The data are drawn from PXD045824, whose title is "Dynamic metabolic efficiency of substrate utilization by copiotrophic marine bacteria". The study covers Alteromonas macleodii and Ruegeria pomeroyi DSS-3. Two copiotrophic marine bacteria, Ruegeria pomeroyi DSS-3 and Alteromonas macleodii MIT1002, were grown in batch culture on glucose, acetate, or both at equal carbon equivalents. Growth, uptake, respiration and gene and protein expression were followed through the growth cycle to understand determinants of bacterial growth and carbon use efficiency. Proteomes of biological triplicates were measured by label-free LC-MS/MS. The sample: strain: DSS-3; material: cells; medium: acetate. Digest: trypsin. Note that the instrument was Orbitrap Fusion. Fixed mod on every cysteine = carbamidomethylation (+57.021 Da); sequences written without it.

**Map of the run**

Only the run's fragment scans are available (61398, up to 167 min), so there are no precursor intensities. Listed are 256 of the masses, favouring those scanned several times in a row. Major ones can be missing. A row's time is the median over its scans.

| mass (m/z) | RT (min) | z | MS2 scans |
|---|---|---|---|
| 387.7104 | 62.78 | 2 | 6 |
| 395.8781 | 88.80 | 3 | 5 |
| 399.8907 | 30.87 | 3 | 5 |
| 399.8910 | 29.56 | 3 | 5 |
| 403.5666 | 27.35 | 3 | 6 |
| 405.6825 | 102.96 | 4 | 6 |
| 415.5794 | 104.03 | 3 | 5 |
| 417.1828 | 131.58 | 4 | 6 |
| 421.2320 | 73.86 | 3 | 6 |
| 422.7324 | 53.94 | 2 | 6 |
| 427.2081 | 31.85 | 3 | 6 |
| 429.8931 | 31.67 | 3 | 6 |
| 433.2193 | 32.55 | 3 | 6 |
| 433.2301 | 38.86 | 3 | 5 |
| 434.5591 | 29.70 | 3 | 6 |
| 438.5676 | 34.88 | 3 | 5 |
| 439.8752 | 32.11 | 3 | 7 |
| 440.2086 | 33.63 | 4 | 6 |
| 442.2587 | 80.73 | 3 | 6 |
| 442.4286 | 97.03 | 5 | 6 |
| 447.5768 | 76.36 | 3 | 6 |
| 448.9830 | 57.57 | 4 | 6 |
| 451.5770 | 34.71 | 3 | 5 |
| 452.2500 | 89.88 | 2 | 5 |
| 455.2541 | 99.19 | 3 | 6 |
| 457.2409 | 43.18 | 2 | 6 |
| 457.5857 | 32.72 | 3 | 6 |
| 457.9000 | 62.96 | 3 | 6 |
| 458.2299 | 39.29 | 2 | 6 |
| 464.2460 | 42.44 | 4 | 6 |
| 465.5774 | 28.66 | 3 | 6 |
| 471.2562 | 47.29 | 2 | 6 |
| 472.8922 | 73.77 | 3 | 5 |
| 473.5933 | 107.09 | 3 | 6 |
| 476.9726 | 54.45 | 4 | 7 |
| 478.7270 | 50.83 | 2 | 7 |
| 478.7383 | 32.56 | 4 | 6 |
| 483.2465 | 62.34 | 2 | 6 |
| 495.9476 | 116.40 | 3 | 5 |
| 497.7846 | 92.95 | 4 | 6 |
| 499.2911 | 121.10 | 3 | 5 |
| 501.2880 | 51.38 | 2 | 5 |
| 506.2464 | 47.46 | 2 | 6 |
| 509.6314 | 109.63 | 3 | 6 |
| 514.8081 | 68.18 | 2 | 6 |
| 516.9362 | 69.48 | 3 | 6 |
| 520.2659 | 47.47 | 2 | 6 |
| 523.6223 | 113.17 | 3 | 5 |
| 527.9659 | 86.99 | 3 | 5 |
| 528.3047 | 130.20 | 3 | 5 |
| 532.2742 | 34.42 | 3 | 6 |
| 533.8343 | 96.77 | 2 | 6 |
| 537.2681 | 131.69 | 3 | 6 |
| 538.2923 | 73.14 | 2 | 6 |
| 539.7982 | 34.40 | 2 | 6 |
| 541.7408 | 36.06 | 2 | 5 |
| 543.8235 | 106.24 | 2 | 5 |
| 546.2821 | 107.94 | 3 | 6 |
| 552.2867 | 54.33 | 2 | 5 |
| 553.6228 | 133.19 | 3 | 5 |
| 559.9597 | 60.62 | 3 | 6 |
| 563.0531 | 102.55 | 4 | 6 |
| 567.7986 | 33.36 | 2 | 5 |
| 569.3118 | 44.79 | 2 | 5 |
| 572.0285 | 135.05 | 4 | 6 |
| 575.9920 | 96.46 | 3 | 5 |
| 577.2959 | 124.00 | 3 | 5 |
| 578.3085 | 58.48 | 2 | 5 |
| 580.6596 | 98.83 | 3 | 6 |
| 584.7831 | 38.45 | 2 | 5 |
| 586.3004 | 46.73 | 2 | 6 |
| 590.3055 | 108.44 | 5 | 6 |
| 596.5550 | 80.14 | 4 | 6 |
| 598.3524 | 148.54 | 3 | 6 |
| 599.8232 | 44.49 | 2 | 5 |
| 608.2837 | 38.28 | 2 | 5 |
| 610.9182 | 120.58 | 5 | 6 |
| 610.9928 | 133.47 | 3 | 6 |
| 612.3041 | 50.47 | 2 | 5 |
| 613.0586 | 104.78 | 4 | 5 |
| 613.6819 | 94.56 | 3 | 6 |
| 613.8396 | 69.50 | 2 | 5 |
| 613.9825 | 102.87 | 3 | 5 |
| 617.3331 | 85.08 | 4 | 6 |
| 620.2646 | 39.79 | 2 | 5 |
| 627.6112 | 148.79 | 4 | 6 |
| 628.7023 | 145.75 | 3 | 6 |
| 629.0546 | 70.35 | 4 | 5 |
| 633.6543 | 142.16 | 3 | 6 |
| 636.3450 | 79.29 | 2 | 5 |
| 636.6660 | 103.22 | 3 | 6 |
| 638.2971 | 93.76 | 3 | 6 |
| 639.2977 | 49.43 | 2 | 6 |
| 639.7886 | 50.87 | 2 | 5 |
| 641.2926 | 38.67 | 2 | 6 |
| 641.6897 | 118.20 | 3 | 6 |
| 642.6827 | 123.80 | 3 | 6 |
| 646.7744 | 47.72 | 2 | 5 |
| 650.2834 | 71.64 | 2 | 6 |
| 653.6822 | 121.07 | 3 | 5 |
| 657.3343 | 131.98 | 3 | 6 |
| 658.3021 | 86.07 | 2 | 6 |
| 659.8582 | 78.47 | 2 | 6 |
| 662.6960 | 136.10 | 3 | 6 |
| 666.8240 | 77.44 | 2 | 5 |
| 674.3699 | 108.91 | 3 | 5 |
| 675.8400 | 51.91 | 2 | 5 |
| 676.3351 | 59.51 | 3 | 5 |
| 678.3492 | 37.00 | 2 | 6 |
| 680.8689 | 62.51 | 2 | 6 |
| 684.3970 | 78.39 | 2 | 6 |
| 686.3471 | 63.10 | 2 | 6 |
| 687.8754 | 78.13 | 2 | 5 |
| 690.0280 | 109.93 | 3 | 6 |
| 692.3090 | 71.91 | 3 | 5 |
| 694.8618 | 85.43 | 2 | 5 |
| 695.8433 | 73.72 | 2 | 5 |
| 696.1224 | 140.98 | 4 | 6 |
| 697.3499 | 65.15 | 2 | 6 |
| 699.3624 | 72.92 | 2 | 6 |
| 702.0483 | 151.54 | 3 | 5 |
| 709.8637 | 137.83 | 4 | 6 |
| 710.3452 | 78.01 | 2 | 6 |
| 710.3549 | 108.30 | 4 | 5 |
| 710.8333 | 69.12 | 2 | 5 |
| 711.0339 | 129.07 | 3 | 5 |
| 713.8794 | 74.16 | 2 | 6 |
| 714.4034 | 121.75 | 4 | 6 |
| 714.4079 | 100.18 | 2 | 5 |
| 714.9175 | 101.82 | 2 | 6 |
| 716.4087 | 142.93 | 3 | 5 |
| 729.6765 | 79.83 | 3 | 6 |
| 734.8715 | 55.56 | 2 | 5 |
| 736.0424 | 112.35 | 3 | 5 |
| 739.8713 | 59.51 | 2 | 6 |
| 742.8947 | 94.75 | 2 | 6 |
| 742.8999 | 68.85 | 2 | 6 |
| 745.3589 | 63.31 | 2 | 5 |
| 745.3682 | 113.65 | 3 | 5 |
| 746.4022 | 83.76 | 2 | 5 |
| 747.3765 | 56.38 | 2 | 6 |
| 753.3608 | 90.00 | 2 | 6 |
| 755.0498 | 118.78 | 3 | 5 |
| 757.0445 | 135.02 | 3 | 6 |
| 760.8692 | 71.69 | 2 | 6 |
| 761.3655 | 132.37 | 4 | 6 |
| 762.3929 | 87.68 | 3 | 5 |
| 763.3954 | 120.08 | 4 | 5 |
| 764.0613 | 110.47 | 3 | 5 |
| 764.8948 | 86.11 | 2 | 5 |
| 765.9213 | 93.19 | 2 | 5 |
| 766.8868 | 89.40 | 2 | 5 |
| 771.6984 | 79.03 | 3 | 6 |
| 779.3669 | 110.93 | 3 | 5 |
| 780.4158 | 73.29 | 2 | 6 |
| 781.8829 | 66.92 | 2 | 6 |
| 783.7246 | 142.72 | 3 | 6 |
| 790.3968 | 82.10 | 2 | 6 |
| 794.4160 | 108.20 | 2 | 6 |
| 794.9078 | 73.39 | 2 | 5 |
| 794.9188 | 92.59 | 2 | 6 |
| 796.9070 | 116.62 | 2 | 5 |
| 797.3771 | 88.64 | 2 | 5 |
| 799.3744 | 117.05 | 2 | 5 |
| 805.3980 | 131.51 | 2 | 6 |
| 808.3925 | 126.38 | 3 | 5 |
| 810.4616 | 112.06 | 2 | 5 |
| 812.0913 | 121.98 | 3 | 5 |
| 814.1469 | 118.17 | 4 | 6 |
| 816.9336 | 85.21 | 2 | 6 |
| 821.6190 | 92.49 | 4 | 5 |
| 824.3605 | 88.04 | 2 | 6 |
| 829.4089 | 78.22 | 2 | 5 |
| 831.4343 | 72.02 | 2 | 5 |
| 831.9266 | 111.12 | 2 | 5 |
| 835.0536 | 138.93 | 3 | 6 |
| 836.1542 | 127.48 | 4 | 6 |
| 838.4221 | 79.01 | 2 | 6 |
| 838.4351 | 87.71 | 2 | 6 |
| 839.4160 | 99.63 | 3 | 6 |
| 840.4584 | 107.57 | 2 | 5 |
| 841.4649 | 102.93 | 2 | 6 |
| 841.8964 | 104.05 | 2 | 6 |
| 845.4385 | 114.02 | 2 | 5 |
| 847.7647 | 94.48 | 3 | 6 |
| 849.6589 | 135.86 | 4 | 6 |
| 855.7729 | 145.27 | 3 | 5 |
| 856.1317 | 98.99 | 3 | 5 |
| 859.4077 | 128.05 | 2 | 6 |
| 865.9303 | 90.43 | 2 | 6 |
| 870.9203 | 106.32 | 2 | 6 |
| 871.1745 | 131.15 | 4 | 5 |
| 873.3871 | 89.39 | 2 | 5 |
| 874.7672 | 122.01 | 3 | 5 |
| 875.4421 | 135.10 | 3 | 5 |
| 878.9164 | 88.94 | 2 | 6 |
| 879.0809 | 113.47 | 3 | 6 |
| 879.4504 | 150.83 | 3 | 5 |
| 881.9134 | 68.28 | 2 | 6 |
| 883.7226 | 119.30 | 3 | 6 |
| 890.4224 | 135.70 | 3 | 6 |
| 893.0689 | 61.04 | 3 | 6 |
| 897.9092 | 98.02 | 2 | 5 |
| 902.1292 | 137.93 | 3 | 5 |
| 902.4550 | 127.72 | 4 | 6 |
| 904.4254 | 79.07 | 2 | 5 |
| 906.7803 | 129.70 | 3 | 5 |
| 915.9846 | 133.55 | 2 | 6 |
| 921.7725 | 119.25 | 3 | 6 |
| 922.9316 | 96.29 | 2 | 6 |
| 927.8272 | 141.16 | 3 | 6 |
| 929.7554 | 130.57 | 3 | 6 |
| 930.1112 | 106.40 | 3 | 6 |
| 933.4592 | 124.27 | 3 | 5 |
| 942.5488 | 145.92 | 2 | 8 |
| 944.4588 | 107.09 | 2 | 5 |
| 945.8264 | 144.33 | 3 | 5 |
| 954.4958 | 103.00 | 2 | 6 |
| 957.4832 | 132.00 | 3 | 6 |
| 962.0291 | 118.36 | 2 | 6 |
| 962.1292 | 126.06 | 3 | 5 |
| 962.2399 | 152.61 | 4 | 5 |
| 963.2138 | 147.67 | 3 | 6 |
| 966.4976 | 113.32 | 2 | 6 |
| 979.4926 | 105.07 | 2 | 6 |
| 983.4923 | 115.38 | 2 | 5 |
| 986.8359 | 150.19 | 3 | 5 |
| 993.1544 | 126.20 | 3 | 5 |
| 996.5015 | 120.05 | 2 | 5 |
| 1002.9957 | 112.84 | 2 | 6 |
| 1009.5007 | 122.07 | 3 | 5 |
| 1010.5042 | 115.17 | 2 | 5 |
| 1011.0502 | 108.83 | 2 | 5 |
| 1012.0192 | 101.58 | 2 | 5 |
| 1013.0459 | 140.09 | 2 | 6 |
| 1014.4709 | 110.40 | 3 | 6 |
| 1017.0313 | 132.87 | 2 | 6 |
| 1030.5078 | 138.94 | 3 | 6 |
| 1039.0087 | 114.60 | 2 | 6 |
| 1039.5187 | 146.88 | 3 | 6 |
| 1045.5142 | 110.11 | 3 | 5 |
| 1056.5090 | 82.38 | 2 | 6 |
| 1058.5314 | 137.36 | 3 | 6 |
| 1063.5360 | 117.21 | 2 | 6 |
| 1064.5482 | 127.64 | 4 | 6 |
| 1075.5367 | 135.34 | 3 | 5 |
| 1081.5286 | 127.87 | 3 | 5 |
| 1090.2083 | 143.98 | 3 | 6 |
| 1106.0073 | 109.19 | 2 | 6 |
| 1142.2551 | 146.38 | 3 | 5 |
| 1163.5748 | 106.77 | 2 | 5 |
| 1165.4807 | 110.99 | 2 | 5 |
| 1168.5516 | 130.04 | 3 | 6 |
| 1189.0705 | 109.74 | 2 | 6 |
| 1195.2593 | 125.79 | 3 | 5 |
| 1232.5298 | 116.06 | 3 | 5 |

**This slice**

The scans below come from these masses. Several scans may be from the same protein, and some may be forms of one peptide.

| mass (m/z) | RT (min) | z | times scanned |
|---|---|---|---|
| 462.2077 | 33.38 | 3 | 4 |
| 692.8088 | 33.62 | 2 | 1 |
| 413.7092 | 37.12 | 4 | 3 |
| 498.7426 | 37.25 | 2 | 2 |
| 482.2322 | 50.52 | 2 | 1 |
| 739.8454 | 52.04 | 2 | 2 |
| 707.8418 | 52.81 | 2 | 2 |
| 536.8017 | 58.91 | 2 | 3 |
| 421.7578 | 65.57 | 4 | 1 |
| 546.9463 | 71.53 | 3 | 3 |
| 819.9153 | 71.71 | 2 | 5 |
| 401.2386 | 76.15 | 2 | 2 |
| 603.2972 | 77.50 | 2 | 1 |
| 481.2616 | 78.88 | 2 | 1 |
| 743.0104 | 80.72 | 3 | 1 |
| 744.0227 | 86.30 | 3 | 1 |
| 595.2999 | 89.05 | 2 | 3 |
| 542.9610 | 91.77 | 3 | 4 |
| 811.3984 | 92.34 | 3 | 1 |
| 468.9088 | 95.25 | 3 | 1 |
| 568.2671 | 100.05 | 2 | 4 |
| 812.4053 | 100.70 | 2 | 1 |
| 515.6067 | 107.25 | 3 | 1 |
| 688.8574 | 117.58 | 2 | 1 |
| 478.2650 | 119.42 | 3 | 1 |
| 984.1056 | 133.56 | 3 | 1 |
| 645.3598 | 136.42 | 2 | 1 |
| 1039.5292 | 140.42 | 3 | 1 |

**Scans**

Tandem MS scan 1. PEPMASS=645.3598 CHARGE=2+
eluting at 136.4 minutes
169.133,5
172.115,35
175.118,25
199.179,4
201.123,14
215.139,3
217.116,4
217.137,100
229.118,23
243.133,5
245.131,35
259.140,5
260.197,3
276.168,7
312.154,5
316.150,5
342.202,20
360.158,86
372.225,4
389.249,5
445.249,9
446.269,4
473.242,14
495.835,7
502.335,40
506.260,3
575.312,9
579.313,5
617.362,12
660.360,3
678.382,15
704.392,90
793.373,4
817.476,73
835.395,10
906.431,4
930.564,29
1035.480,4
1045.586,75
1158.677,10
Suggested sequence: MLDLLSDILTR
Conf.: high
Source protein: Transcriptional regulator, AraC family (SPO0258, Q5LX50)
Annotation:
a2: 217.137
y6: 704.392
b3: 360.158
y9: 1045.586
y7: 817.476
y4: 502.335
b2: 245.131
y8: 930.564
y1: 175.118
int(LD): 229.118
int(LDL): 342.202
int(LS): 201.123
b4: 473.242
y5: 617.362
y10: 1158.677
a4: 445.249
y2: 276.168
int(LSD): 316.150
y3: 389.249
y2-17: 259.140
y3-17: 372.225
int(LT): 215.139

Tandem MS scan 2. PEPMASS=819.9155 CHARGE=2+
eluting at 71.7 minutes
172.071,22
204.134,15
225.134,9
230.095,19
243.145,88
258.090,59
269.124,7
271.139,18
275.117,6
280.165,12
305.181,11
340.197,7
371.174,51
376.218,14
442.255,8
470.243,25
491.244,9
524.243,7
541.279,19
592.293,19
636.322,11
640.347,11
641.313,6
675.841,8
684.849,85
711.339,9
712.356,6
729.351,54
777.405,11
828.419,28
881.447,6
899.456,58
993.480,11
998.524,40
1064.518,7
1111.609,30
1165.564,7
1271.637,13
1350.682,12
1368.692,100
Suggested sequence: GGGVPCLVAVHTDATGK
Conf.: high
Source protein: Ketol-acid reductoisomerase (NADP(+)) (ilvC, Q5LTP7)
Annotation:
y13: 1368.692
a4: 243.145
y13^2: 684.849
int(PC): 258.090
y9: 899.456
y7: 729.351
int(PCL): 371.174
y10: 998.524
y11: 1111.609
y8: 828.419
int(VPCL): 470.243
b3: 172.071
int(PCLVA): 541.279
y6: 592.293
int(PC-28): 230.095
b4: 271.139
y2: 204.134
y4: 376.218
y12: 1271.637
y13-18: 1350.682
y3: 305.181
y12^2: 636.322
int(PCLVAV): 640.347
y7-18: 711.339
y5: 491.244
y13-18^2: 675.841
y9-18: 881.447

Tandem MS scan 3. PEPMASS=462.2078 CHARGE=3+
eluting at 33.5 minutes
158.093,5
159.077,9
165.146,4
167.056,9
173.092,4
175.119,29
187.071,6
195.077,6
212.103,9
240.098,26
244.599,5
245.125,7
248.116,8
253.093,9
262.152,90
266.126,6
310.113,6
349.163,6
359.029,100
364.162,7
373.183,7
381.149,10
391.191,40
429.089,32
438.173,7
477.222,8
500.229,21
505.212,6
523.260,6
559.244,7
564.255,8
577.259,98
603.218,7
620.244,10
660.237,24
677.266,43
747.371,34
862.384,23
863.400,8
Suggested sequence: EQGAHDGIDAESR
Conf.: medium
Lower-ranked matches: EQGAHDGLDAESR (very low)
Source protein: MotA/TolQ/ExbB proton channel family protein (SPO3172, Q5LNN1)
Annotation (first sequence):
y5: 577.259
y2: 262.152
b7-18: 677.266
y3: 391.191
y7: 747.371
y1: 175.119
b2-18: 240.098
y8: 862.384
y9^2: 500.229
b6-18: 620.244
int(HD): 253.093
int(DA-28): 159.077
y11^2: 564.255
y5-18: 559.244
y3-18: 373.183
y2-17: 245.125
int(DA): 187.071
int(GAH): 266.126
b5-18: 505.212
int(HDG): 310.113
y1-17: 158.093

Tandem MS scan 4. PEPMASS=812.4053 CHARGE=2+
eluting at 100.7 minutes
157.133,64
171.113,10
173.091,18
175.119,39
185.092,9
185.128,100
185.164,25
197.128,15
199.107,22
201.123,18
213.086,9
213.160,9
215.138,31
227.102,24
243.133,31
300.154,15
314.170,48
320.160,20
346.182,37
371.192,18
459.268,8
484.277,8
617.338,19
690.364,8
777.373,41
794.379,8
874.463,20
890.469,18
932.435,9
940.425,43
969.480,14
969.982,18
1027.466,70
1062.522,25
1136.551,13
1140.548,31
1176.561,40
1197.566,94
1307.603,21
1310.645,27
Suggested sequence: ALEIGLSYCSAIGGGR
Conf.: fairly high
Source protein: Ketol-acid reductoisomerase (NADP(+)) (ilvC, Q5LTP7)
Annotation:
b2: 185.128
y12: 1197.566
y10: 1027.466
a2: 157.133
b3: 314.170
y9: 940.425
y8: 777.373
y1: 175.119
y4: 346.182
y11: 1140.548
int(LE-28): 215.138
int(LE): 243.133
y13: 1310.645
y7: 617.338
int(LS): 201.123
int(EIG): 300.154
int(IG): 171.113
b5: 484.277
y5: 459.268

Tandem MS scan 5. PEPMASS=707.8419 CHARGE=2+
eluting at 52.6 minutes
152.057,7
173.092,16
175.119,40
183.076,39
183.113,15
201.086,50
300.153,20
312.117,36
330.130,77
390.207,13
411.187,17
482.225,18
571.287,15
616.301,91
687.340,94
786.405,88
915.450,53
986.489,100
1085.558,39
Suggested sequence: EAEVAEVAPESGAR
Conf.: high
Source protein: CAAX amino terminal protease family protein (SPO2334, Q5LQZ8)
Annotation:
y10: 986.489
y7: 687.340
y6: 616.301
y8: 786.405
b3: 330.130
y9: 915.450
b2: 201.086
y1: 175.119
b2-18: 183.076
y11: 1085.558
b3-18: 312.117
int(AEV): 300.153
b5-18: 482.225
b4-18: 411.187
a2: 173.092
y4: 390.207

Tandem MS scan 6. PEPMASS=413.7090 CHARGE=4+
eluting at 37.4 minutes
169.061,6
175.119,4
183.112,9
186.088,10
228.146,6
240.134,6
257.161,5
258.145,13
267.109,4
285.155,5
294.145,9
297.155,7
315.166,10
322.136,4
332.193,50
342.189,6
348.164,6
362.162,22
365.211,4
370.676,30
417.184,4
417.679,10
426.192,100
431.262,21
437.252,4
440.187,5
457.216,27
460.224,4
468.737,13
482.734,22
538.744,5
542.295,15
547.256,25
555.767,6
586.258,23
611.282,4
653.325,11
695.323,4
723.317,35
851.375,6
Suggested sequence: RANDEHQIEQVGQK
Conf.: high
Source protein: Ketol-acid reductoisomerase (NADP(+)) (ilvC, Q5LTP7)
Annotation:
b7^2: 426.192
y3: 332.193
b6: 723.317
b4: 457.216
b9^2: 547.256
b5: 586.258
b6^2: 362.162
b8^2: 482.734
y4: 431.262
y5-17: 542.295
y2-17: 258.145
b7-17^2: 417.679
int(AN): 186.088
y3-17: 315.166
b3: 342.189
b7: 851.375
b2: 228.146
y2-18: 257.161
b9-17^2: 538.744
b4-17: 440.187
int(QVG): 285.155
b7-18^2: 417.184
a6: 695.323
b10^2: 611.282
int(EH): 267.109

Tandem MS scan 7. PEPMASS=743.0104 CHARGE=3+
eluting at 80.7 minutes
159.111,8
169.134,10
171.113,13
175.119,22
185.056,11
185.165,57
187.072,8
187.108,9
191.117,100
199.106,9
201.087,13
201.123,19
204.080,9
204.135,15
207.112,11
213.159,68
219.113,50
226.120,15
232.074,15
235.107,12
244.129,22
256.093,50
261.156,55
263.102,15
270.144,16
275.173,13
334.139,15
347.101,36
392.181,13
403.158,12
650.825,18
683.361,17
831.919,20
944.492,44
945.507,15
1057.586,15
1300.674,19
Suggested sequence: AFDCAYAQNELGYHQVVNK
Conf.: fairly high
Source protein: DUF4142 domain-containing protein (SPO0257, Q5LX51)
Annotation:
a2: 191.117
y2: 261.156
b2: 219.113
y8: 944.492
int(DCA): 347.101
y2-17: 244.129
y14^2: 831.919
y11: 1300.674
y11^2: 650.825
int(FD): 263.102
y9: 1057.586
int(CA): 232.074
b3: 334.139
int(LG): 171.113
int(AY): 235.107
int(AY-28): 207.112
int(CA-28): 204.080

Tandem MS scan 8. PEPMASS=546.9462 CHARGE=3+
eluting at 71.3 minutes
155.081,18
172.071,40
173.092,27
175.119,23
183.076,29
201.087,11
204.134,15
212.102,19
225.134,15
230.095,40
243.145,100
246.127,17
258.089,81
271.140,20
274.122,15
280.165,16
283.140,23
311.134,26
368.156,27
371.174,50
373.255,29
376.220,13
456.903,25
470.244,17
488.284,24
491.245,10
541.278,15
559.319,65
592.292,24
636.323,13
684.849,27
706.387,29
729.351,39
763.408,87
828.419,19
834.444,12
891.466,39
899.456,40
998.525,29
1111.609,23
The same neutral mass as scan 2, at another charge and at about the same time. Recurring here: scan 2's y6, y7, y8, y9, y10, y11, y12^2 and y13^2.
Suggested sequence: GGGVPCLVAVHTDATGK
Conf.: high
Source protein: Ketol-acid reductoisomerase (NADP(+)) (ilvC, Q5LTP7)
Annotation:
a4: 243.145
int(PCL): 371.174
b3: 172.071
y9: 899.456
y7: 729.351
y10: 998.525
y13^2: 684.849
y6: 592.292
y11: 1111.609
b4: 271.140
y8: 828.419
int(VPCL): 470.244
y5^2: 246.127
int(PCLVA): 541.278
y2: 204.134
y12^2: 636.323
y4: 376.220
y5: 491.245

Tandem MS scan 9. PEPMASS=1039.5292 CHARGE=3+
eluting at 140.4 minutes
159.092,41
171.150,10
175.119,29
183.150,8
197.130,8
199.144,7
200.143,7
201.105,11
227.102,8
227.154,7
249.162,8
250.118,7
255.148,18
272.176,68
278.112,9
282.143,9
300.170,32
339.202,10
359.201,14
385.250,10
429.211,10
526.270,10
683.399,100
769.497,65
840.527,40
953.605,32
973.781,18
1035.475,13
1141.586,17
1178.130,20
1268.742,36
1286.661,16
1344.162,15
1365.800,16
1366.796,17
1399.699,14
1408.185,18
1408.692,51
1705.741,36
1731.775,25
Suggested sequence: WIEDFAAGQEREDTTPPSMLAPLASLLR as its M+2 isotope
Conf.: medium
Lower-ranked matches: WIEDFAAGQ[+0.9840]EREDTTPPSMLAPLASLLR as its M+1 isotope (very low)
Source protein: MotA/TolQ/ExbB proton channel family protein (SPO3172, Q5LNN1)
Annotation (first sequence):
y13^2: 683.399
a2: 272.176
y7: 769.497
y26^2 iso1: 1408.692
immonium W: 159.092
y8: 840.527
y12: 1268.742
y9: 953.605
b2: 300.170
y1: 175.119
b15-18: 1731.775
y26^2: 1408.185
y21^2: 1141.586
y13 iso1: 1366.796
y13: 1365.800
y26-17^2: 1399.699
y7^2: 385.250
b3: 429.211
int(PPSML): 526.270
int(PPS): 282.143

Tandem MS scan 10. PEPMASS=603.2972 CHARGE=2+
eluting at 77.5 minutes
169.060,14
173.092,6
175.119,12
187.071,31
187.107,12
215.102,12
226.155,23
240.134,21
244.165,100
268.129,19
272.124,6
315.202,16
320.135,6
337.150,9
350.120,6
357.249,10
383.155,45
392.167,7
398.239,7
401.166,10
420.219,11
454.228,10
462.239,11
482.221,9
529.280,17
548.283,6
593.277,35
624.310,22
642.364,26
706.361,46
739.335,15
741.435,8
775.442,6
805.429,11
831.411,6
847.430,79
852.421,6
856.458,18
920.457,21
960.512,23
Suggested sequence: EGVDVIMM[+15.9949]APK
Conf.: fairly high
Lower-ranked matches: EGVDVIM[+15.9949]MAPK (very low)
Source protein: Ketol-acid reductoisomerase (NADP(+)) (ilvC, Q5LTP7)
Annotation (first sequence):
y2: 244.165
y6: 706.361
b4-18: 383.155
y5: 593.277
b2: 187.071
y6-64: 642.364
y2-18: 226.155
y8: 920.457
b3-18: 268.129
y8-64: 856.458
y5-64: 529.280
y3: 315.202
b2-18: 169.060
int(VD-28): 187.107
int(VD): 215.102
y7: 805.429
y4: 462.239
b4: 401.166
b5-18: 482.221
y7-64: 741.435
int(IMM[+15.9949]): 392.167
y4-64: 398.239
int(MM[+15.9949]A): 350.120
int(GVD): 272.124
Probable co-eluting peptide: ATPSHSTLCLDGFSSAR/3 at m/z 602.95, with b2 173.092, y1 175.119, y4 420.219, y6 624.310, y7 739.335, y8 852.421

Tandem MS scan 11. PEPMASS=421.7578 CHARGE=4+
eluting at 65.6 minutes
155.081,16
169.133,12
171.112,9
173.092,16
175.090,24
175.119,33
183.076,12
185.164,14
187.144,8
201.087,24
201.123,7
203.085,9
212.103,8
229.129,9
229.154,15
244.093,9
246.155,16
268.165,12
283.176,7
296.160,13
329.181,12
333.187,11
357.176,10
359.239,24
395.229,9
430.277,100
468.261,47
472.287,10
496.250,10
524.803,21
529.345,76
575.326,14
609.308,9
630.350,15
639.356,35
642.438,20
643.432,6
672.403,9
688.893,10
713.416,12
Suggested sequence: VIEAGLAGLIFAGIALR
Conf.: low
Source protein: CAAX amino terminal protease family protein (SPO2334, Q5LQZ8), if the peptide is right
Annotation:
y5: 529.345
y1: 175.119
y3: 359.239
a2: 185.164
b4-18: 395.229

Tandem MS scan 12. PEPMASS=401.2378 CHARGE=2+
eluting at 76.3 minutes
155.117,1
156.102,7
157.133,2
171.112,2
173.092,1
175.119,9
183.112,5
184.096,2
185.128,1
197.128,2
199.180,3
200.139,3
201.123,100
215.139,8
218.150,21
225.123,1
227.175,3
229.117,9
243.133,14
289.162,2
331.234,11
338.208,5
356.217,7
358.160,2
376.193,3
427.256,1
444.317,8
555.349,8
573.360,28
Suggested sequence: DIELLAK
Conf.: fairly high
Source protein: MotA/TolQ/ExbB proton channel family protein (SPO3172, Q5LNN1)
Annotation:
a2: 201.123
y5: 573.360
y2: 218.150
int(IE): 243.133
y3: 331.234
b2: 229.117
int(IE-28): 215.139
y4: 444.317
y5-18: 555.349
int(IEL): 356.217
int(IEL-18): 338.208
y2-18: 200.139
int(LL-28): 199.180
int(LL): 227.175
int(LA-28): 157.133
b3: 358.160
int(IE-18): 225.123
int(LA): 185.128
int(ELLA): 427.256

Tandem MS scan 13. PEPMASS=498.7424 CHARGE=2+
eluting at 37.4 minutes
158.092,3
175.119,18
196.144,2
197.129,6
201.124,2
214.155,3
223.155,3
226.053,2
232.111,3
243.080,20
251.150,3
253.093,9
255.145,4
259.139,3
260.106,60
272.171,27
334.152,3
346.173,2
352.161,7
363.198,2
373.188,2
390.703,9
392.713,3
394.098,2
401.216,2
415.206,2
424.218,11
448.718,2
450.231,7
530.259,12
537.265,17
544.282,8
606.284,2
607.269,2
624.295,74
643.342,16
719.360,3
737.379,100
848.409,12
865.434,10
Suggested sequence: MQISSSSTR
Conf.: high
Source protein: MotA/TolQ/ExbB proton channel family protein (SPO3172, Q5LNN1)
Annotation:
y7: 737.379
y6: 624.295
b2: 260.106
b2-17: 243.080
y1: 175.119
y5: 537.265
y8-17: 848.409
y8-18^2: 424.218
y8: 865.434
y4: 450.231
y1-17: 158.092
a2: 232.111
y2-17: 259.139
y6-17: 607.269
b3: 373.188
y3: 363.198
y6-18: 606.284
y3-17: 346.173
int(IS): 201.124
Probable co-eluting peptide: VDHIEEPR/2 at m/z 497.75, with y2 272.171, b3 352.161, y3 401.216, y4 530.259, y5 643.342

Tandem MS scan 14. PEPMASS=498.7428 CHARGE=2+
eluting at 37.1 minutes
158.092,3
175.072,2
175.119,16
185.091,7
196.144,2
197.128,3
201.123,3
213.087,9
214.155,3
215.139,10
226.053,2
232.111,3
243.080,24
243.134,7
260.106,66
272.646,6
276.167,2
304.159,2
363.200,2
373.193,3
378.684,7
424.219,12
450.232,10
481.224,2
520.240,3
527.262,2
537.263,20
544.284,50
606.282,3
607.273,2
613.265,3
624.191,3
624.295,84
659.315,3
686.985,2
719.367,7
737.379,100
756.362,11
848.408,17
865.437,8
Same precursor as scan 13 and at about the same time. The peaks in common include scan 13's b3, y1, y3, y4, y5, y6, y7 and y8.
Suggested sequence: MQISSSSTR
Conf.: high
Source protein: MotA/TolQ/ExbB proton channel family protein (SPO3172, Q5LNN1)
Annotation:
y7: 737.379
y6: 624.295
b2: 260.106
b2-17: 243.080
y5: 537.263
y8-17: 848.408
y1: 175.119
y8-18^2: 424.219
y4: 450.232
y8: 865.437
y7-18: 719.367
y6-18: 606.282
b3: 373.193
y1-17: 158.092
a2: 232.111
int(IS): 201.123
y5-17: 520.240
int(SS): 175.072
y6-17: 607.273
y3: 363.200
y2: 276.167

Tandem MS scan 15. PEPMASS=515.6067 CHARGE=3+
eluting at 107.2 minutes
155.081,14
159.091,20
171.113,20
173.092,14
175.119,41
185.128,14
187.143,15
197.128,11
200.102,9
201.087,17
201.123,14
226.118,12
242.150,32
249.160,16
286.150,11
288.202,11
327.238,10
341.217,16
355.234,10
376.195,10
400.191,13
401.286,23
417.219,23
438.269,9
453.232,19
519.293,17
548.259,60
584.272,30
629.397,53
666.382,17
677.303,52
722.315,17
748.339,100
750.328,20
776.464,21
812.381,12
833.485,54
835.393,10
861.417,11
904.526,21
Suggested sequence: LGALVETIAEMNQR
Conf.: high
Source protein: MotA/TolQ/ExbB proton channel family protein (SPO3172, Q5LNN1)
Annotation:
y6: 748.339
y4: 548.259
y5: 677.303
y1: 175.119
b3: 242.150
y3: 417.219
b2: 171.113
b7-18: 666.382
int(AE): 201.087
int(GALV): 341.217
int(AE-28): 173.092
int(AL): 185.128
y3-17: 400.191
y2-17: 286.150
y7: 861.417
b4: 355.234
a4: 327.238

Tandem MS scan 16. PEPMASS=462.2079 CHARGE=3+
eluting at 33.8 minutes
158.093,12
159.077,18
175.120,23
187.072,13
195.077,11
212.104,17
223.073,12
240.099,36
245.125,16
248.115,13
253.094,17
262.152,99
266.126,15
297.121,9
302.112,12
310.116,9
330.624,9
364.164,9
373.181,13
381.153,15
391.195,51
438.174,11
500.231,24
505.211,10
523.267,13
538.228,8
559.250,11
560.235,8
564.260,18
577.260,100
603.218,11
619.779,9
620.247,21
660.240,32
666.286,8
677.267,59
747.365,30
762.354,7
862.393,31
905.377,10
Suggested sequence: EQGAHDGIDAESR
Conf.: medium
Lower-ranked matches: EQGAHDGLDAESR (very low)
Source protein: MotA/TolQ/ExbB proton channel family protein (SPO3172, Q5LNN1)
Annotation (first sequence):
y5: 577.260
y2: 262.152
b7-18: 677.267
y3: 391.195
b2-18: 240.099
y8: 862.393
y7: 747.365
y9^2: 500.231
y1: 175.120
b6-18: 620.247
y11^2: 564.260
int(DA-28): 159.077
int(HD): 253.094
y2-17: 245.125
int(GAH): 266.126
int(GAHD): 381.153
y3-18: 373.181
int(DA): 187.072
y1-17: 158.093
y5-18: 559.250
b9-18: 905.377
b3-18: 297.121
y12-17^2: 619.779
int(HDG): 310.116
y5-17: 560.235

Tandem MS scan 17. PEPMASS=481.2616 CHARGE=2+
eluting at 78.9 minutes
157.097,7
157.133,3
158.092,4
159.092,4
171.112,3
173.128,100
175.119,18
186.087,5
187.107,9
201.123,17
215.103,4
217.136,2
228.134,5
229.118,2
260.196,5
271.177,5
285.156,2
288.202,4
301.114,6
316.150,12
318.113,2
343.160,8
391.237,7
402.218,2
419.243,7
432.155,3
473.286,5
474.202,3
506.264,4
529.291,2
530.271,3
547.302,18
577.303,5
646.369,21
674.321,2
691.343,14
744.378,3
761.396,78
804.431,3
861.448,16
Suggested sequence: SIDVQMLR
Conf.: high
Source protein: MotA/TolQ/ExbB proton channel family protein (SPO3172, Q5LNN1)
Annotation:
a2: 173.128
y6: 761.396
y5: 646.369
y1: 175.119
y4: 547.302
b2: 201.123
b3: 316.150
int(DV-28): 187.107
int(DVQ): 343.160
y3: 419.243
y2-17: 271.177
int(VQ): 228.134
int(DV): 215.103
y1-17: 158.092
y2: 288.202
int(DVQM): 474.202
y4-17: 530.271
b6: 674.321
y3-17: 402.218
int(ID): 229.118
y4-18: 529.291
Probable co-eluting peptide: VGLNADMLK/2 at m/z 480.76, with b2 157.097, y2 260.196, y3 391.237, y4 506.264, y5 577.303, y6 691.343, y7 804.431, y8 861.448

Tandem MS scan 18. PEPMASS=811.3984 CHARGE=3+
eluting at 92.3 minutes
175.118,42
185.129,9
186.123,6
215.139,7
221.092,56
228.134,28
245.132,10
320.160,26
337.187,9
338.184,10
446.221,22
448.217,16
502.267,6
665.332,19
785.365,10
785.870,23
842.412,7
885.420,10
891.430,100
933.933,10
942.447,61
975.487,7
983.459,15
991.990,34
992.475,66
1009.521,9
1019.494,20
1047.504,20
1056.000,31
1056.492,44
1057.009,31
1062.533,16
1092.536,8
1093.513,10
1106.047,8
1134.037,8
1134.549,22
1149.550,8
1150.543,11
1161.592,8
Suggested sequence: no reliable match

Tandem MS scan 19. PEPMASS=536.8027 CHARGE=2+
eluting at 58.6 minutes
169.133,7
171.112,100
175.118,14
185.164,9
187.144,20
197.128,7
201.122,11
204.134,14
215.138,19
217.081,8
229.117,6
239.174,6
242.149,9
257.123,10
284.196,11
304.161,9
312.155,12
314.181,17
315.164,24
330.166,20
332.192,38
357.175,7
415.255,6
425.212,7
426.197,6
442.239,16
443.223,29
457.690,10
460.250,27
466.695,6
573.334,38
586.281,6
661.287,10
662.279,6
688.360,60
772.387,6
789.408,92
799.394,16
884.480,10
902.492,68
Suggested sequence: AVLTDIQQGK
Conf.: high
Source protein: Ketol-acid reductoisomerase (NADP(+)) (ilvC, Q5LTP7)
Annotation:
b2: 171.112
y7: 789.408
y8: 902.492
y6: 688.360
y5: 573.334
y3: 332.192
y4-17: 443.223
y4: 460.250
y3-17: 315.164
int(LT-28): 187.144
int(LTD): 330.166
int(LT): 215.138
y3-18: 314.181
y4-18: 442.239
y2: 204.134
int(LTD-18): 312.155
int(DI-28): 201.122
b3: 284.196
y8-18: 884.480
int(QQ): 257.123
int(IQ): 242.149
int(TD): 217.081
int(LT-18): 197.128
int(DIQ): 357.175
int(DI): 229.117
y7-17: 772.387

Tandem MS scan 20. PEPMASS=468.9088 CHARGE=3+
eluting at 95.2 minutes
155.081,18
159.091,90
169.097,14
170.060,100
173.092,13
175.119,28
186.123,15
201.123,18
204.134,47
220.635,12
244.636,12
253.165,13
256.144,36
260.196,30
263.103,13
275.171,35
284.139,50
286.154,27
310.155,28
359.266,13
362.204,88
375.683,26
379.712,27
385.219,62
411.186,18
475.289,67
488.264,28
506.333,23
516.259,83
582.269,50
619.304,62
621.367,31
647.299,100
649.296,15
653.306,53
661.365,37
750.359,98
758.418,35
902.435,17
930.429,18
Suggested sequence: LRDMMPWISAGK
Conf.: high
Source protein: Ketol-acid reductoisomerase (NADP(+)) (ilvC, Q5LTP7)
Annotation:
b5: 647.299
immonium W: 159.091
y4: 362.204
b4: 516.259
y5: 475.289
b3: 385.219
a5: 619.304
int(PW): 284.139
y2: 204.134
y6: 661.365
int(PW-28): 256.144
y3: 275.171
y7: 758.418
a4: 488.264
y7^2: 379.712
b7: 930.429
int(IS): 201.123
a7: 902.435
y2-18: 186.123
b2-17: 253.165
y4-17^2: 173.092

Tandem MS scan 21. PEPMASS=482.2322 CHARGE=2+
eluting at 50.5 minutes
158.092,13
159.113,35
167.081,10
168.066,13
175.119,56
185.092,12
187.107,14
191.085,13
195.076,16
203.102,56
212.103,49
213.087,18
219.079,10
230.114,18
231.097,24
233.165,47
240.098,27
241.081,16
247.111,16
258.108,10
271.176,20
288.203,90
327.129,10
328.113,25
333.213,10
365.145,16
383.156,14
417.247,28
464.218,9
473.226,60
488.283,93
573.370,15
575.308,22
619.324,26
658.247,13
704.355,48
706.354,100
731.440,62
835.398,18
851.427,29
Suggested sequence: QESMAELR
Conf.: high
Source protein: MotA/TolQ/ExbB proton channel family protein (SPO3172, Q5LNN1)
Annotation:
y6: 706.354
y4: 488.283
y2: 288.203
parent-18^2: 473.226
y1: 175.119
y3: 417.247
b2-18: 240.098
y5: 619.324
b3-17: 328.113
y2-17: 271.176
y7: 835.398
a2: 230.114
b2-17: 241.081
b6-18: 658.247
int(SM-28): 191.085
y1-17: 158.092
b2: 258.108
b3-18: 327.129
int(SM): 219.079

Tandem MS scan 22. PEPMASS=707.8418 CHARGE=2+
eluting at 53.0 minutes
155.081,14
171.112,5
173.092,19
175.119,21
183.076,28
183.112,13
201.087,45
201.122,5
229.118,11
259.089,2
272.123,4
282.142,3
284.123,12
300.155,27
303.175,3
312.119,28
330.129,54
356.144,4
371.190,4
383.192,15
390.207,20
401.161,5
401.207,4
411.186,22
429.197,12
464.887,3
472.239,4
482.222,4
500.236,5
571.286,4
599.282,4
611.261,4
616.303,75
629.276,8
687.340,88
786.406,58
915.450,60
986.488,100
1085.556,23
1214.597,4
Same precursor as scan 5 and at about the same time. Recurring here: that scan's y1, y4, y6, y7, y8, y9, y10 and y11.
Suggested sequence: EAEVAEVAPESGAR
Conf.: high
Source protein: CAAX amino terminal protease family protein (SPO2334, Q5LQZ8)
Annotation:
y10: 986.488
y7: 687.340
y6: 616.303
y9: 915.450
y8: 786.406
b3: 330.129
b2: 201.087
b3-18: 312.119
b2-18: 183.076
int(AEV): 300.155
y11: 1085.556
b4-18: 411.186
y1: 175.119
y4: 390.207
a2: 173.092
b4: 429.197
int(EV): 229.118
b6: 629.276
b5: 500.236
int(EV-28): 201.122
int(VA): 171.112
b5-18: 482.222
y12: 1214.597
b6-18: 611.261
a5: 472.239
y6-17: 599.282
int(AEVA): 371.190
y3: 303.175
int(AEV-18): 282.142

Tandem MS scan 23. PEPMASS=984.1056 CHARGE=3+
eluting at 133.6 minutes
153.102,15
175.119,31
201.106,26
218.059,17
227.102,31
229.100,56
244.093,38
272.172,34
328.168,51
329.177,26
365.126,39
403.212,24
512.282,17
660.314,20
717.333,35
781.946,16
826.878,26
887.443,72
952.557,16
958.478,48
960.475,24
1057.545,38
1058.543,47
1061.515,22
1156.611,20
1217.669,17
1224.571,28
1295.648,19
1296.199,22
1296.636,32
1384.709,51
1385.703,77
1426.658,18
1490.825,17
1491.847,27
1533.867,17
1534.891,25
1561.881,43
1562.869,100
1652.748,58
Suggested sequence: CGFETLVEAGYAPEMAYFECLHEVK
Conf.: fairly high
Source protein: Ketol-acid reductoisomerase (NADP(+)) (ilvC, Q5LTP7)
Annotation:
y13: 1652.748
b3: 365.126
y9: 1224.571
y13^2: 826.878
y8: 1061.515
y11: 1426.658
b2: 218.059
y4: 512.282
Probable co-eluting peptide: DAGLGVAVLRPEQALAPMVVAGLGQEMPR/3 at m/z 982.53, with y1 175.119, b3 244.093, y2 272.172, y3 403.212, y5 660.314, y6 717.333, y8 887.443, b10 952.557, y9 958.478, y10 1057.545, y11 1156.611, y13 1384.709, b15 1490.825, b16 1561.881

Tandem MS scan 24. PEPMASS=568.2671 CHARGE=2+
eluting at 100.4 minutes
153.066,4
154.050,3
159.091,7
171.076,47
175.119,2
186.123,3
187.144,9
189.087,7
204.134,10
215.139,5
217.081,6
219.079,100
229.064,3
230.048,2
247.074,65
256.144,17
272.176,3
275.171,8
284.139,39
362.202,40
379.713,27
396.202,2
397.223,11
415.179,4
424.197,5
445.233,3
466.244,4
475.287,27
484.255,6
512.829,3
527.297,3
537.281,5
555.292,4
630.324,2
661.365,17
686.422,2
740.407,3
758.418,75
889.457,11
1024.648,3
Compared with scan 20, this peptide measures about 269.18 Da lighter. The peaks in common include scan 20's y2, y3, y4, y5, y6, y7 and y7^2. Shifted by that mass: that scan's b4 to 247.074 (b2 here).
Suggested sequence: DMMPWISAGK
Conf.: high
Source protein: Ketol-acid reductoisomerase (NADP(+)) (ilvC, Q5LTP7)
Annotation:
a2: 219.079
y7: 758.418
b2: 247.074
y4: 362.202
int(PW): 284.139
y5: 475.287
y7^2: 379.713
y6: 661.365
int(PW-28): 256.144
int(PWI): 397.223
y8: 889.457
y2: 204.134
y3: 275.171
immonium W: 159.091
int(PWIS): 484.255
int(MPW): 415.179
int(PWISA): 555.292
y2-18: 186.123
y8^2: 445.233
y7-18: 740.407
b2-18: 229.064

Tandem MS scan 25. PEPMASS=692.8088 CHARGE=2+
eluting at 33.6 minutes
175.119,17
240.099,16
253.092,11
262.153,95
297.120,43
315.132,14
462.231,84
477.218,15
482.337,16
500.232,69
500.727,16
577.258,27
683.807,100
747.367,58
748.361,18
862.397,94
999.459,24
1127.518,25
Suggested sequence: EQGAHDGIDAESR
Conf.: medium
Lower-ranked matches: EQGAHDGLDAESR (very low)
Source protein: MotA/TolQ/ExbB proton channel family protein (SPO3172, Q5LNN1)
Annotation (first sequence):
parent-18^2: 683.807
y2: 262.153
y8: 862.397
y4: 462.231
y9^2: 500.232
y7: 747.367
b3-18: 297.120
y5: 577.258
y11: 1127.518
y9: 999.459
y1: 175.119
b2-18: 240.099
b3: 315.132
int(HD): 253.092

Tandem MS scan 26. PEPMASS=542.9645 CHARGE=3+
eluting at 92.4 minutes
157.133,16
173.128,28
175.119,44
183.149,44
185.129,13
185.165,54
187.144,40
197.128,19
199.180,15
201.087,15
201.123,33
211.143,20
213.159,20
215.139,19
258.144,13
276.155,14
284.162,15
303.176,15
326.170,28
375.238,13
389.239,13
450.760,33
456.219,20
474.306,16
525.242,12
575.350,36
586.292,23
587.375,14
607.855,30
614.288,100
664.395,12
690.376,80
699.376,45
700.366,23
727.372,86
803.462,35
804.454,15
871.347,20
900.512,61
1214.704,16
Suggested sequence: SRPDSALPLDTVLSR
Conf.: high
Source protein: Transcriptional regulator, AraC family (SPO0258, Q5LX50)
Annotation:
b6: 614.288
b7: 727.372
y6: 690.376
y8: 900.512
int(VL-28): 185.165
a7: 699.376
y1: 175.119
int(LP-28): 183.149
y5: 575.350
y7: 803.462
y8^2: 450.760
int(TV): 201.123
int(PLD): 326.170
int(TV-28): 173.128
a6: 586.292
int(LP): 211.143
int(VL): 213.159
b4: 456.219
y4: 474.306
int(AL-28): 157.133
int(AL): 185.129
y3: 375.238
b5-18: 525.242

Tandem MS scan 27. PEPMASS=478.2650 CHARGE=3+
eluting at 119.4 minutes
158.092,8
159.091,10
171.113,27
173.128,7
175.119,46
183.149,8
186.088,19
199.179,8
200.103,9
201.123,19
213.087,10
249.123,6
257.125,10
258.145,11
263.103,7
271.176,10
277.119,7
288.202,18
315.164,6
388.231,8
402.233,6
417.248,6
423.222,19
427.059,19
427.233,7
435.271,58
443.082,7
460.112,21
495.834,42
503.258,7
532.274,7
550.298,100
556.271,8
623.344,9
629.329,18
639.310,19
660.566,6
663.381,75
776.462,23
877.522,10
Suggested sequence: VAAGQETLIDFLR
Conf.: high
Source protein: MotA/TolQ/ExbB proton channel family protein (SPO3172, Q5LNN1)
Annotation:
y4: 550.298
y5: 663.381
y3: 435.271
y1: 175.119
b2: 171.113
y6: 776.462
b7-18: 639.310
int(GQ): 186.088
y2: 288.202
int(AGQ): 257.125
y2-17: 271.176
int(AAG): 200.103
b6: 556.271
y1-17: 158.092
int(DF): 263.103
b5: 427.233

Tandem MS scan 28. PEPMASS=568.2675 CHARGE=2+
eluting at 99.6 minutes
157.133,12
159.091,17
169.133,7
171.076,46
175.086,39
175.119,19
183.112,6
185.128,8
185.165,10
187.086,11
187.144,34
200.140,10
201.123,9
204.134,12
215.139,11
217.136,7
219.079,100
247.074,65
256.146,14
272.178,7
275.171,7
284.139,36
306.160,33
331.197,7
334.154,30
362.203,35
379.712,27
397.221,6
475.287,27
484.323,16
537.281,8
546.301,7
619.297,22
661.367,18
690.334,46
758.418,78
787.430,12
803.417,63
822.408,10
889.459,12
The same precursor as scan 24. Shared peaks include scan 24's y2, y3, y4, y5, y6, y7, y7^2 and y8.
Suggested sequence: DMMPWISAGK
Conf.: high
Source protein: Ketol-acid reductoisomerase (NADP(+)) (ilvC, Q5LTP7)
Annotation:
a2: 219.079
y7: 758.418
b2: 247.074
int(PW): 284.139
y4: 362.203
y7^2: 379.712
y5: 475.287
y6: 661.367
immonium W: 159.091
int(PW-28): 256.146
y2: 204.134
y8: 889.459
int(IS): 201.123
y3: 275.171
int(IS-18): 183.112
int(PWI): 397.221

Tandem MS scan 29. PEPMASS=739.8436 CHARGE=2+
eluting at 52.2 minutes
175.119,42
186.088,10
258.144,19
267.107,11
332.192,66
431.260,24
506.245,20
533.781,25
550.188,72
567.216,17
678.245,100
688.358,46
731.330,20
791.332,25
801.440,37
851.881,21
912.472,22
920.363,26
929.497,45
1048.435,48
Relative to scan 6, this peptide measures about 173.13 Da lighter. Recurring here: that scan's y3 and y4. Moved by the same mass: scan 6's b6 to 550.188 (b5 here), b7 to 678.245 (b6 here).
Suggested sequence: AN[-17.0265]DEHQIEQVGQK
Conf.: low
Source protein: Ketol-acid reductoisomerase (NADP(+)) (ilvC, Q5LTP7), if the peptide is right
Annotation:
b6: 678.245
b5: 550.188
y3: 332.192
b9: 1048.435
y6: 688.358
y8: 929.497
y7: 801.440
b8: 920.363
b7: 791.332
y9^2: 533.781
y4: 431.260
y8-17: 912.472
parent-17^2: 731.330
y2-17: 258.144
int(EH): 267.107
int(GQ): 186.088

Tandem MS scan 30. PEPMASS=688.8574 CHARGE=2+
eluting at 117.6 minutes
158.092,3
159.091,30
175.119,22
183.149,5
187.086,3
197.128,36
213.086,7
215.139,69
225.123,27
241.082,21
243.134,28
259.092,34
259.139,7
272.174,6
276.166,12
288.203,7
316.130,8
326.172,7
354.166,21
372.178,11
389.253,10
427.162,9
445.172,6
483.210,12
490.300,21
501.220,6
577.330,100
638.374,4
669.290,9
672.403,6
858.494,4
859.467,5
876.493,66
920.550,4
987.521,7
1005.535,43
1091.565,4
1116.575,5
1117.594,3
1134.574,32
Suggested sequence: ELEEWLSTITR
Conf.: high
Source protein: MotA/TolQ/ExbB proton channel family protein (SPO3172, Q5LNN1)
Annotation:
y5: 577.330
a2: 215.139
y7: 876.493
y8: 1005.535
int(EE): 259.092
y9: 1134.574
immonium W: 159.091
b2: 243.134
b2-18: 225.123
y1: 175.119
int(EE-18): 241.082
b3-18: 354.166
y4: 490.300
y2: 276.166
b4-18: 483.210
b3: 372.178
y3: 389.253
int(EEW-18): 427.162
b5-18: 669.290
int(EW): 316.130
y2-17: 259.139
y8-18: 987.521
int(EEW): 445.172
y6-18: 672.403
b4: 501.220
y9-18: 1116.575
y7-17: 859.467
y1-17: 158.092

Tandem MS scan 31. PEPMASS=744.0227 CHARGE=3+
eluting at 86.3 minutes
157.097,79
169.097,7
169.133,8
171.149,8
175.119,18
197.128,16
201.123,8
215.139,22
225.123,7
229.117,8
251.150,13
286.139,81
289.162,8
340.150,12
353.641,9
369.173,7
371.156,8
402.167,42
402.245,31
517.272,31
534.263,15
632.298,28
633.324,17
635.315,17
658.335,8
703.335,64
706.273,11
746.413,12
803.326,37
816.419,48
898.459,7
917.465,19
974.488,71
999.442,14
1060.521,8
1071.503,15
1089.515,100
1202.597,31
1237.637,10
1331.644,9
Suggested sequence: LSEVYVVADSPAPVPPCGGCR
Conf.: fairly high
Source protein: Cytidine deaminase (cdd, Q5LPB8)
Annotation:
y7^2: 402.167
y7: 803.326
y1: 175.119
y9: 999.442
y6: 706.273
y6^2: 353.641
b2: 201.123
Probable co-eluting peptide: GVEIDGTLADDINR/2 at m/z 744.37, with b2 157.097, b3 286.139, y2 289.162, y3 402.245, y4 517.272, y5 632.298, y6 703.335, y7 816.419, y8 917.465, y9 974.488, y10 1089.515, y11 1202.597, y12 1331.644

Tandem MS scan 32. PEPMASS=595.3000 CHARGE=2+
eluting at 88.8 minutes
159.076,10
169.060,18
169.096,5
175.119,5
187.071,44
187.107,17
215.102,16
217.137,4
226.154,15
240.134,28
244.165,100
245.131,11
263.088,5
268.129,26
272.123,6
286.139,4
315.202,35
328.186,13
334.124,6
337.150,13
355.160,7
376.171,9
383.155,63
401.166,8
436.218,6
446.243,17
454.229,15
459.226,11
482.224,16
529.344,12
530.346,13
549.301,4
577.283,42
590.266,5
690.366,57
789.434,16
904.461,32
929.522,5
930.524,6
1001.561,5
Against scan 10, the neutral mass is about 15.99 Da lighter. Recurring here: scan 10's b2, b4, y2 and y3. Moved by the same mass: that scan's y4 to 446.243, y5 to 577.283, y6 to 690.366, y7 to 789.434, y8 to 904.461.
Suggested sequence: EGVDVIMMAPK
Conf.: high
Source protein: Ketol-acid reductoisomerase (NADP(+)) (ilvC, Q5LTP7)
Annotation:
y2: 244.165
b4-18: 383.155
y6: 690.366
b2: 187.071
y5: 577.283
y3: 315.202
y8: 904.461
b3-18: 268.129
b2-18: 169.060
y4: 446.243
int(VD-28): 187.107
b5-18: 482.224
int(VD): 215.102
y7: 789.434
y2-18: 226.154
int(DVI): 328.186
int(DVIM): 459.226
int(IM): 245.131
a2: 159.076
int(IMM): 376.171
b4: 401.166
int(MMA): 334.124
int(GVD): 272.123
int(AP): 169.096
int(MM): 263.088
int(IM-28): 217.137
b3: 286.139

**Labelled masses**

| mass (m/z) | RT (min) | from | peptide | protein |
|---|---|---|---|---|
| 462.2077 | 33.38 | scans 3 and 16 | EQGAHDGIDAESR (I or L uncertain) | MotA/TolQ/ExbB proton channel family protein (Q5LNN1) |
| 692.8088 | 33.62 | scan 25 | EQGAHDGIDAESR (I or L uncertain) | MotA/TolQ/ExbB proton channel family protein (Q5LNN1) |
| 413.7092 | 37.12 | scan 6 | RANDEHQIEQVGQK | ilvC |
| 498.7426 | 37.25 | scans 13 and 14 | MQISSSSTR | MotA/TolQ/ExbB proton channel family protein (Q5LNN1) |
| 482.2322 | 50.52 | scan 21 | QESMAELR | MotA/TolQ/ExbB proton channel family protein (Q5LNN1) |
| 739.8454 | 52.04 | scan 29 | AN[-17.0265]DEHQIEQVGQK (uncertain) | ilvC, if the peptide is right |
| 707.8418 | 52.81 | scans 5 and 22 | EAEVAEVAPESGAR | CAAX amino terminal protease family protein (Q5LQZ8) |
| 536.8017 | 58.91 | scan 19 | AVLTDIQQGK | ilvC |
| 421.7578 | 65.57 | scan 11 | VIEAGLAGLIFAGIALR (only a guess) | CAAX amino terminal protease family protein (Q5LQZ8), if the peptide is right |
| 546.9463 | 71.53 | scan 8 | GGGVPCLVAVHTDATGK | ilvC |
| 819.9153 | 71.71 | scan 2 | GGGVPCLVAVHTDATGK | ilvC |
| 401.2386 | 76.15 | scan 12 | DIELLAK | MotA/TolQ/ExbB proton channel family protein (Q5LNN1) |
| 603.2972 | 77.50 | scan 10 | EGVDVIMM[+15.9949]APK (site uncertain) | ilvC |
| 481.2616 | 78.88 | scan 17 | SIDVQMLR | MotA/TolQ/ExbB proton channel family protein (Q5LNN1) |
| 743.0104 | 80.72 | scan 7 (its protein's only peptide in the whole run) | AFDCAYAQNELGYHQVVNK | DUF4142 domain-containing protein (Q5LX51) (rests on one peptide) |
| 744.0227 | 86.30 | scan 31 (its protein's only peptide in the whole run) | LSEVYVVADSPAPVPPCGGCR | cdd (rests on one peptide) |
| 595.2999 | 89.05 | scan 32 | EGVDVIMMAPK | ilvC |
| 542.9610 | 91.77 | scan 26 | SRPDSALPLDTVLSR | Transcriptional regulator, AraC family (Q5LX50) |
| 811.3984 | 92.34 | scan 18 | no label | - |
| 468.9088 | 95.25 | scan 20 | LRDMMPWISAGK | ilvC |
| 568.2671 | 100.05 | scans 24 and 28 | DMMPWISAGK | ilvC |
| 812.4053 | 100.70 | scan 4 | ALEIGLSYCSAIGGGR | ilvC |
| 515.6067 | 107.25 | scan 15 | LGALVETIAEMNQR | MotA/TolQ/ExbB proton channel family protein (Q5LNN1) |
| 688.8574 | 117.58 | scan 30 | ELEEWLSTITR | MotA/TolQ/ExbB proton channel family protein (Q5LNN1) |
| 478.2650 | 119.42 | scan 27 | VAAGQETLIDFLR | MotA/TolQ/ExbB proton channel family protein (Q5LNN1) |
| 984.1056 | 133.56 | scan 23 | CGFETLVEAGYAPEMAYFECLHEVK | ilvC |
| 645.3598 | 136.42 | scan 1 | MLDLLSDILTR | Transcriptional regulator, AraC family (Q5LX50) |
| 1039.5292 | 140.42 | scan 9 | WIEDFAAGQEREDTTPPSMLAPLASLLR as its M+2 isotope (uncertain) | MotA/TolQ/ExbB proton channel family protein (Q5LNN1) |

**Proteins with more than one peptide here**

- Scans 1 and 26: 2 peptides of Transcriptional regulator, AraC family (SPO0258, Q5LX50). These scans cover residues 1-11 and 83-97 of its 326 residues.
- Scans 2, 4, 6, 8, 10, 19, 20, 23, 24, 28 and 32: 8 peptides of Ketol-acid reductoisomerase (NADP(+)) (ilvC, Q5LTP7). These scans cover residues 121-131, 144-176, 209-233, 278-287 and 308-333 of its 340 residues. Scan 29 may belong here too.
- Scans 3, 9, 12, 13, 14, 15, 16, 17, 21, 25, 27 and 30: 9 peptides of MotA/TolQ/ExbB proton channel family protein (SPO3172, Q5LNN1). These scans cover residues 78-105, 111-119, 229-239, 287-300, 314-339, 344-351, 361-368 and 370-376 of its 393 residues.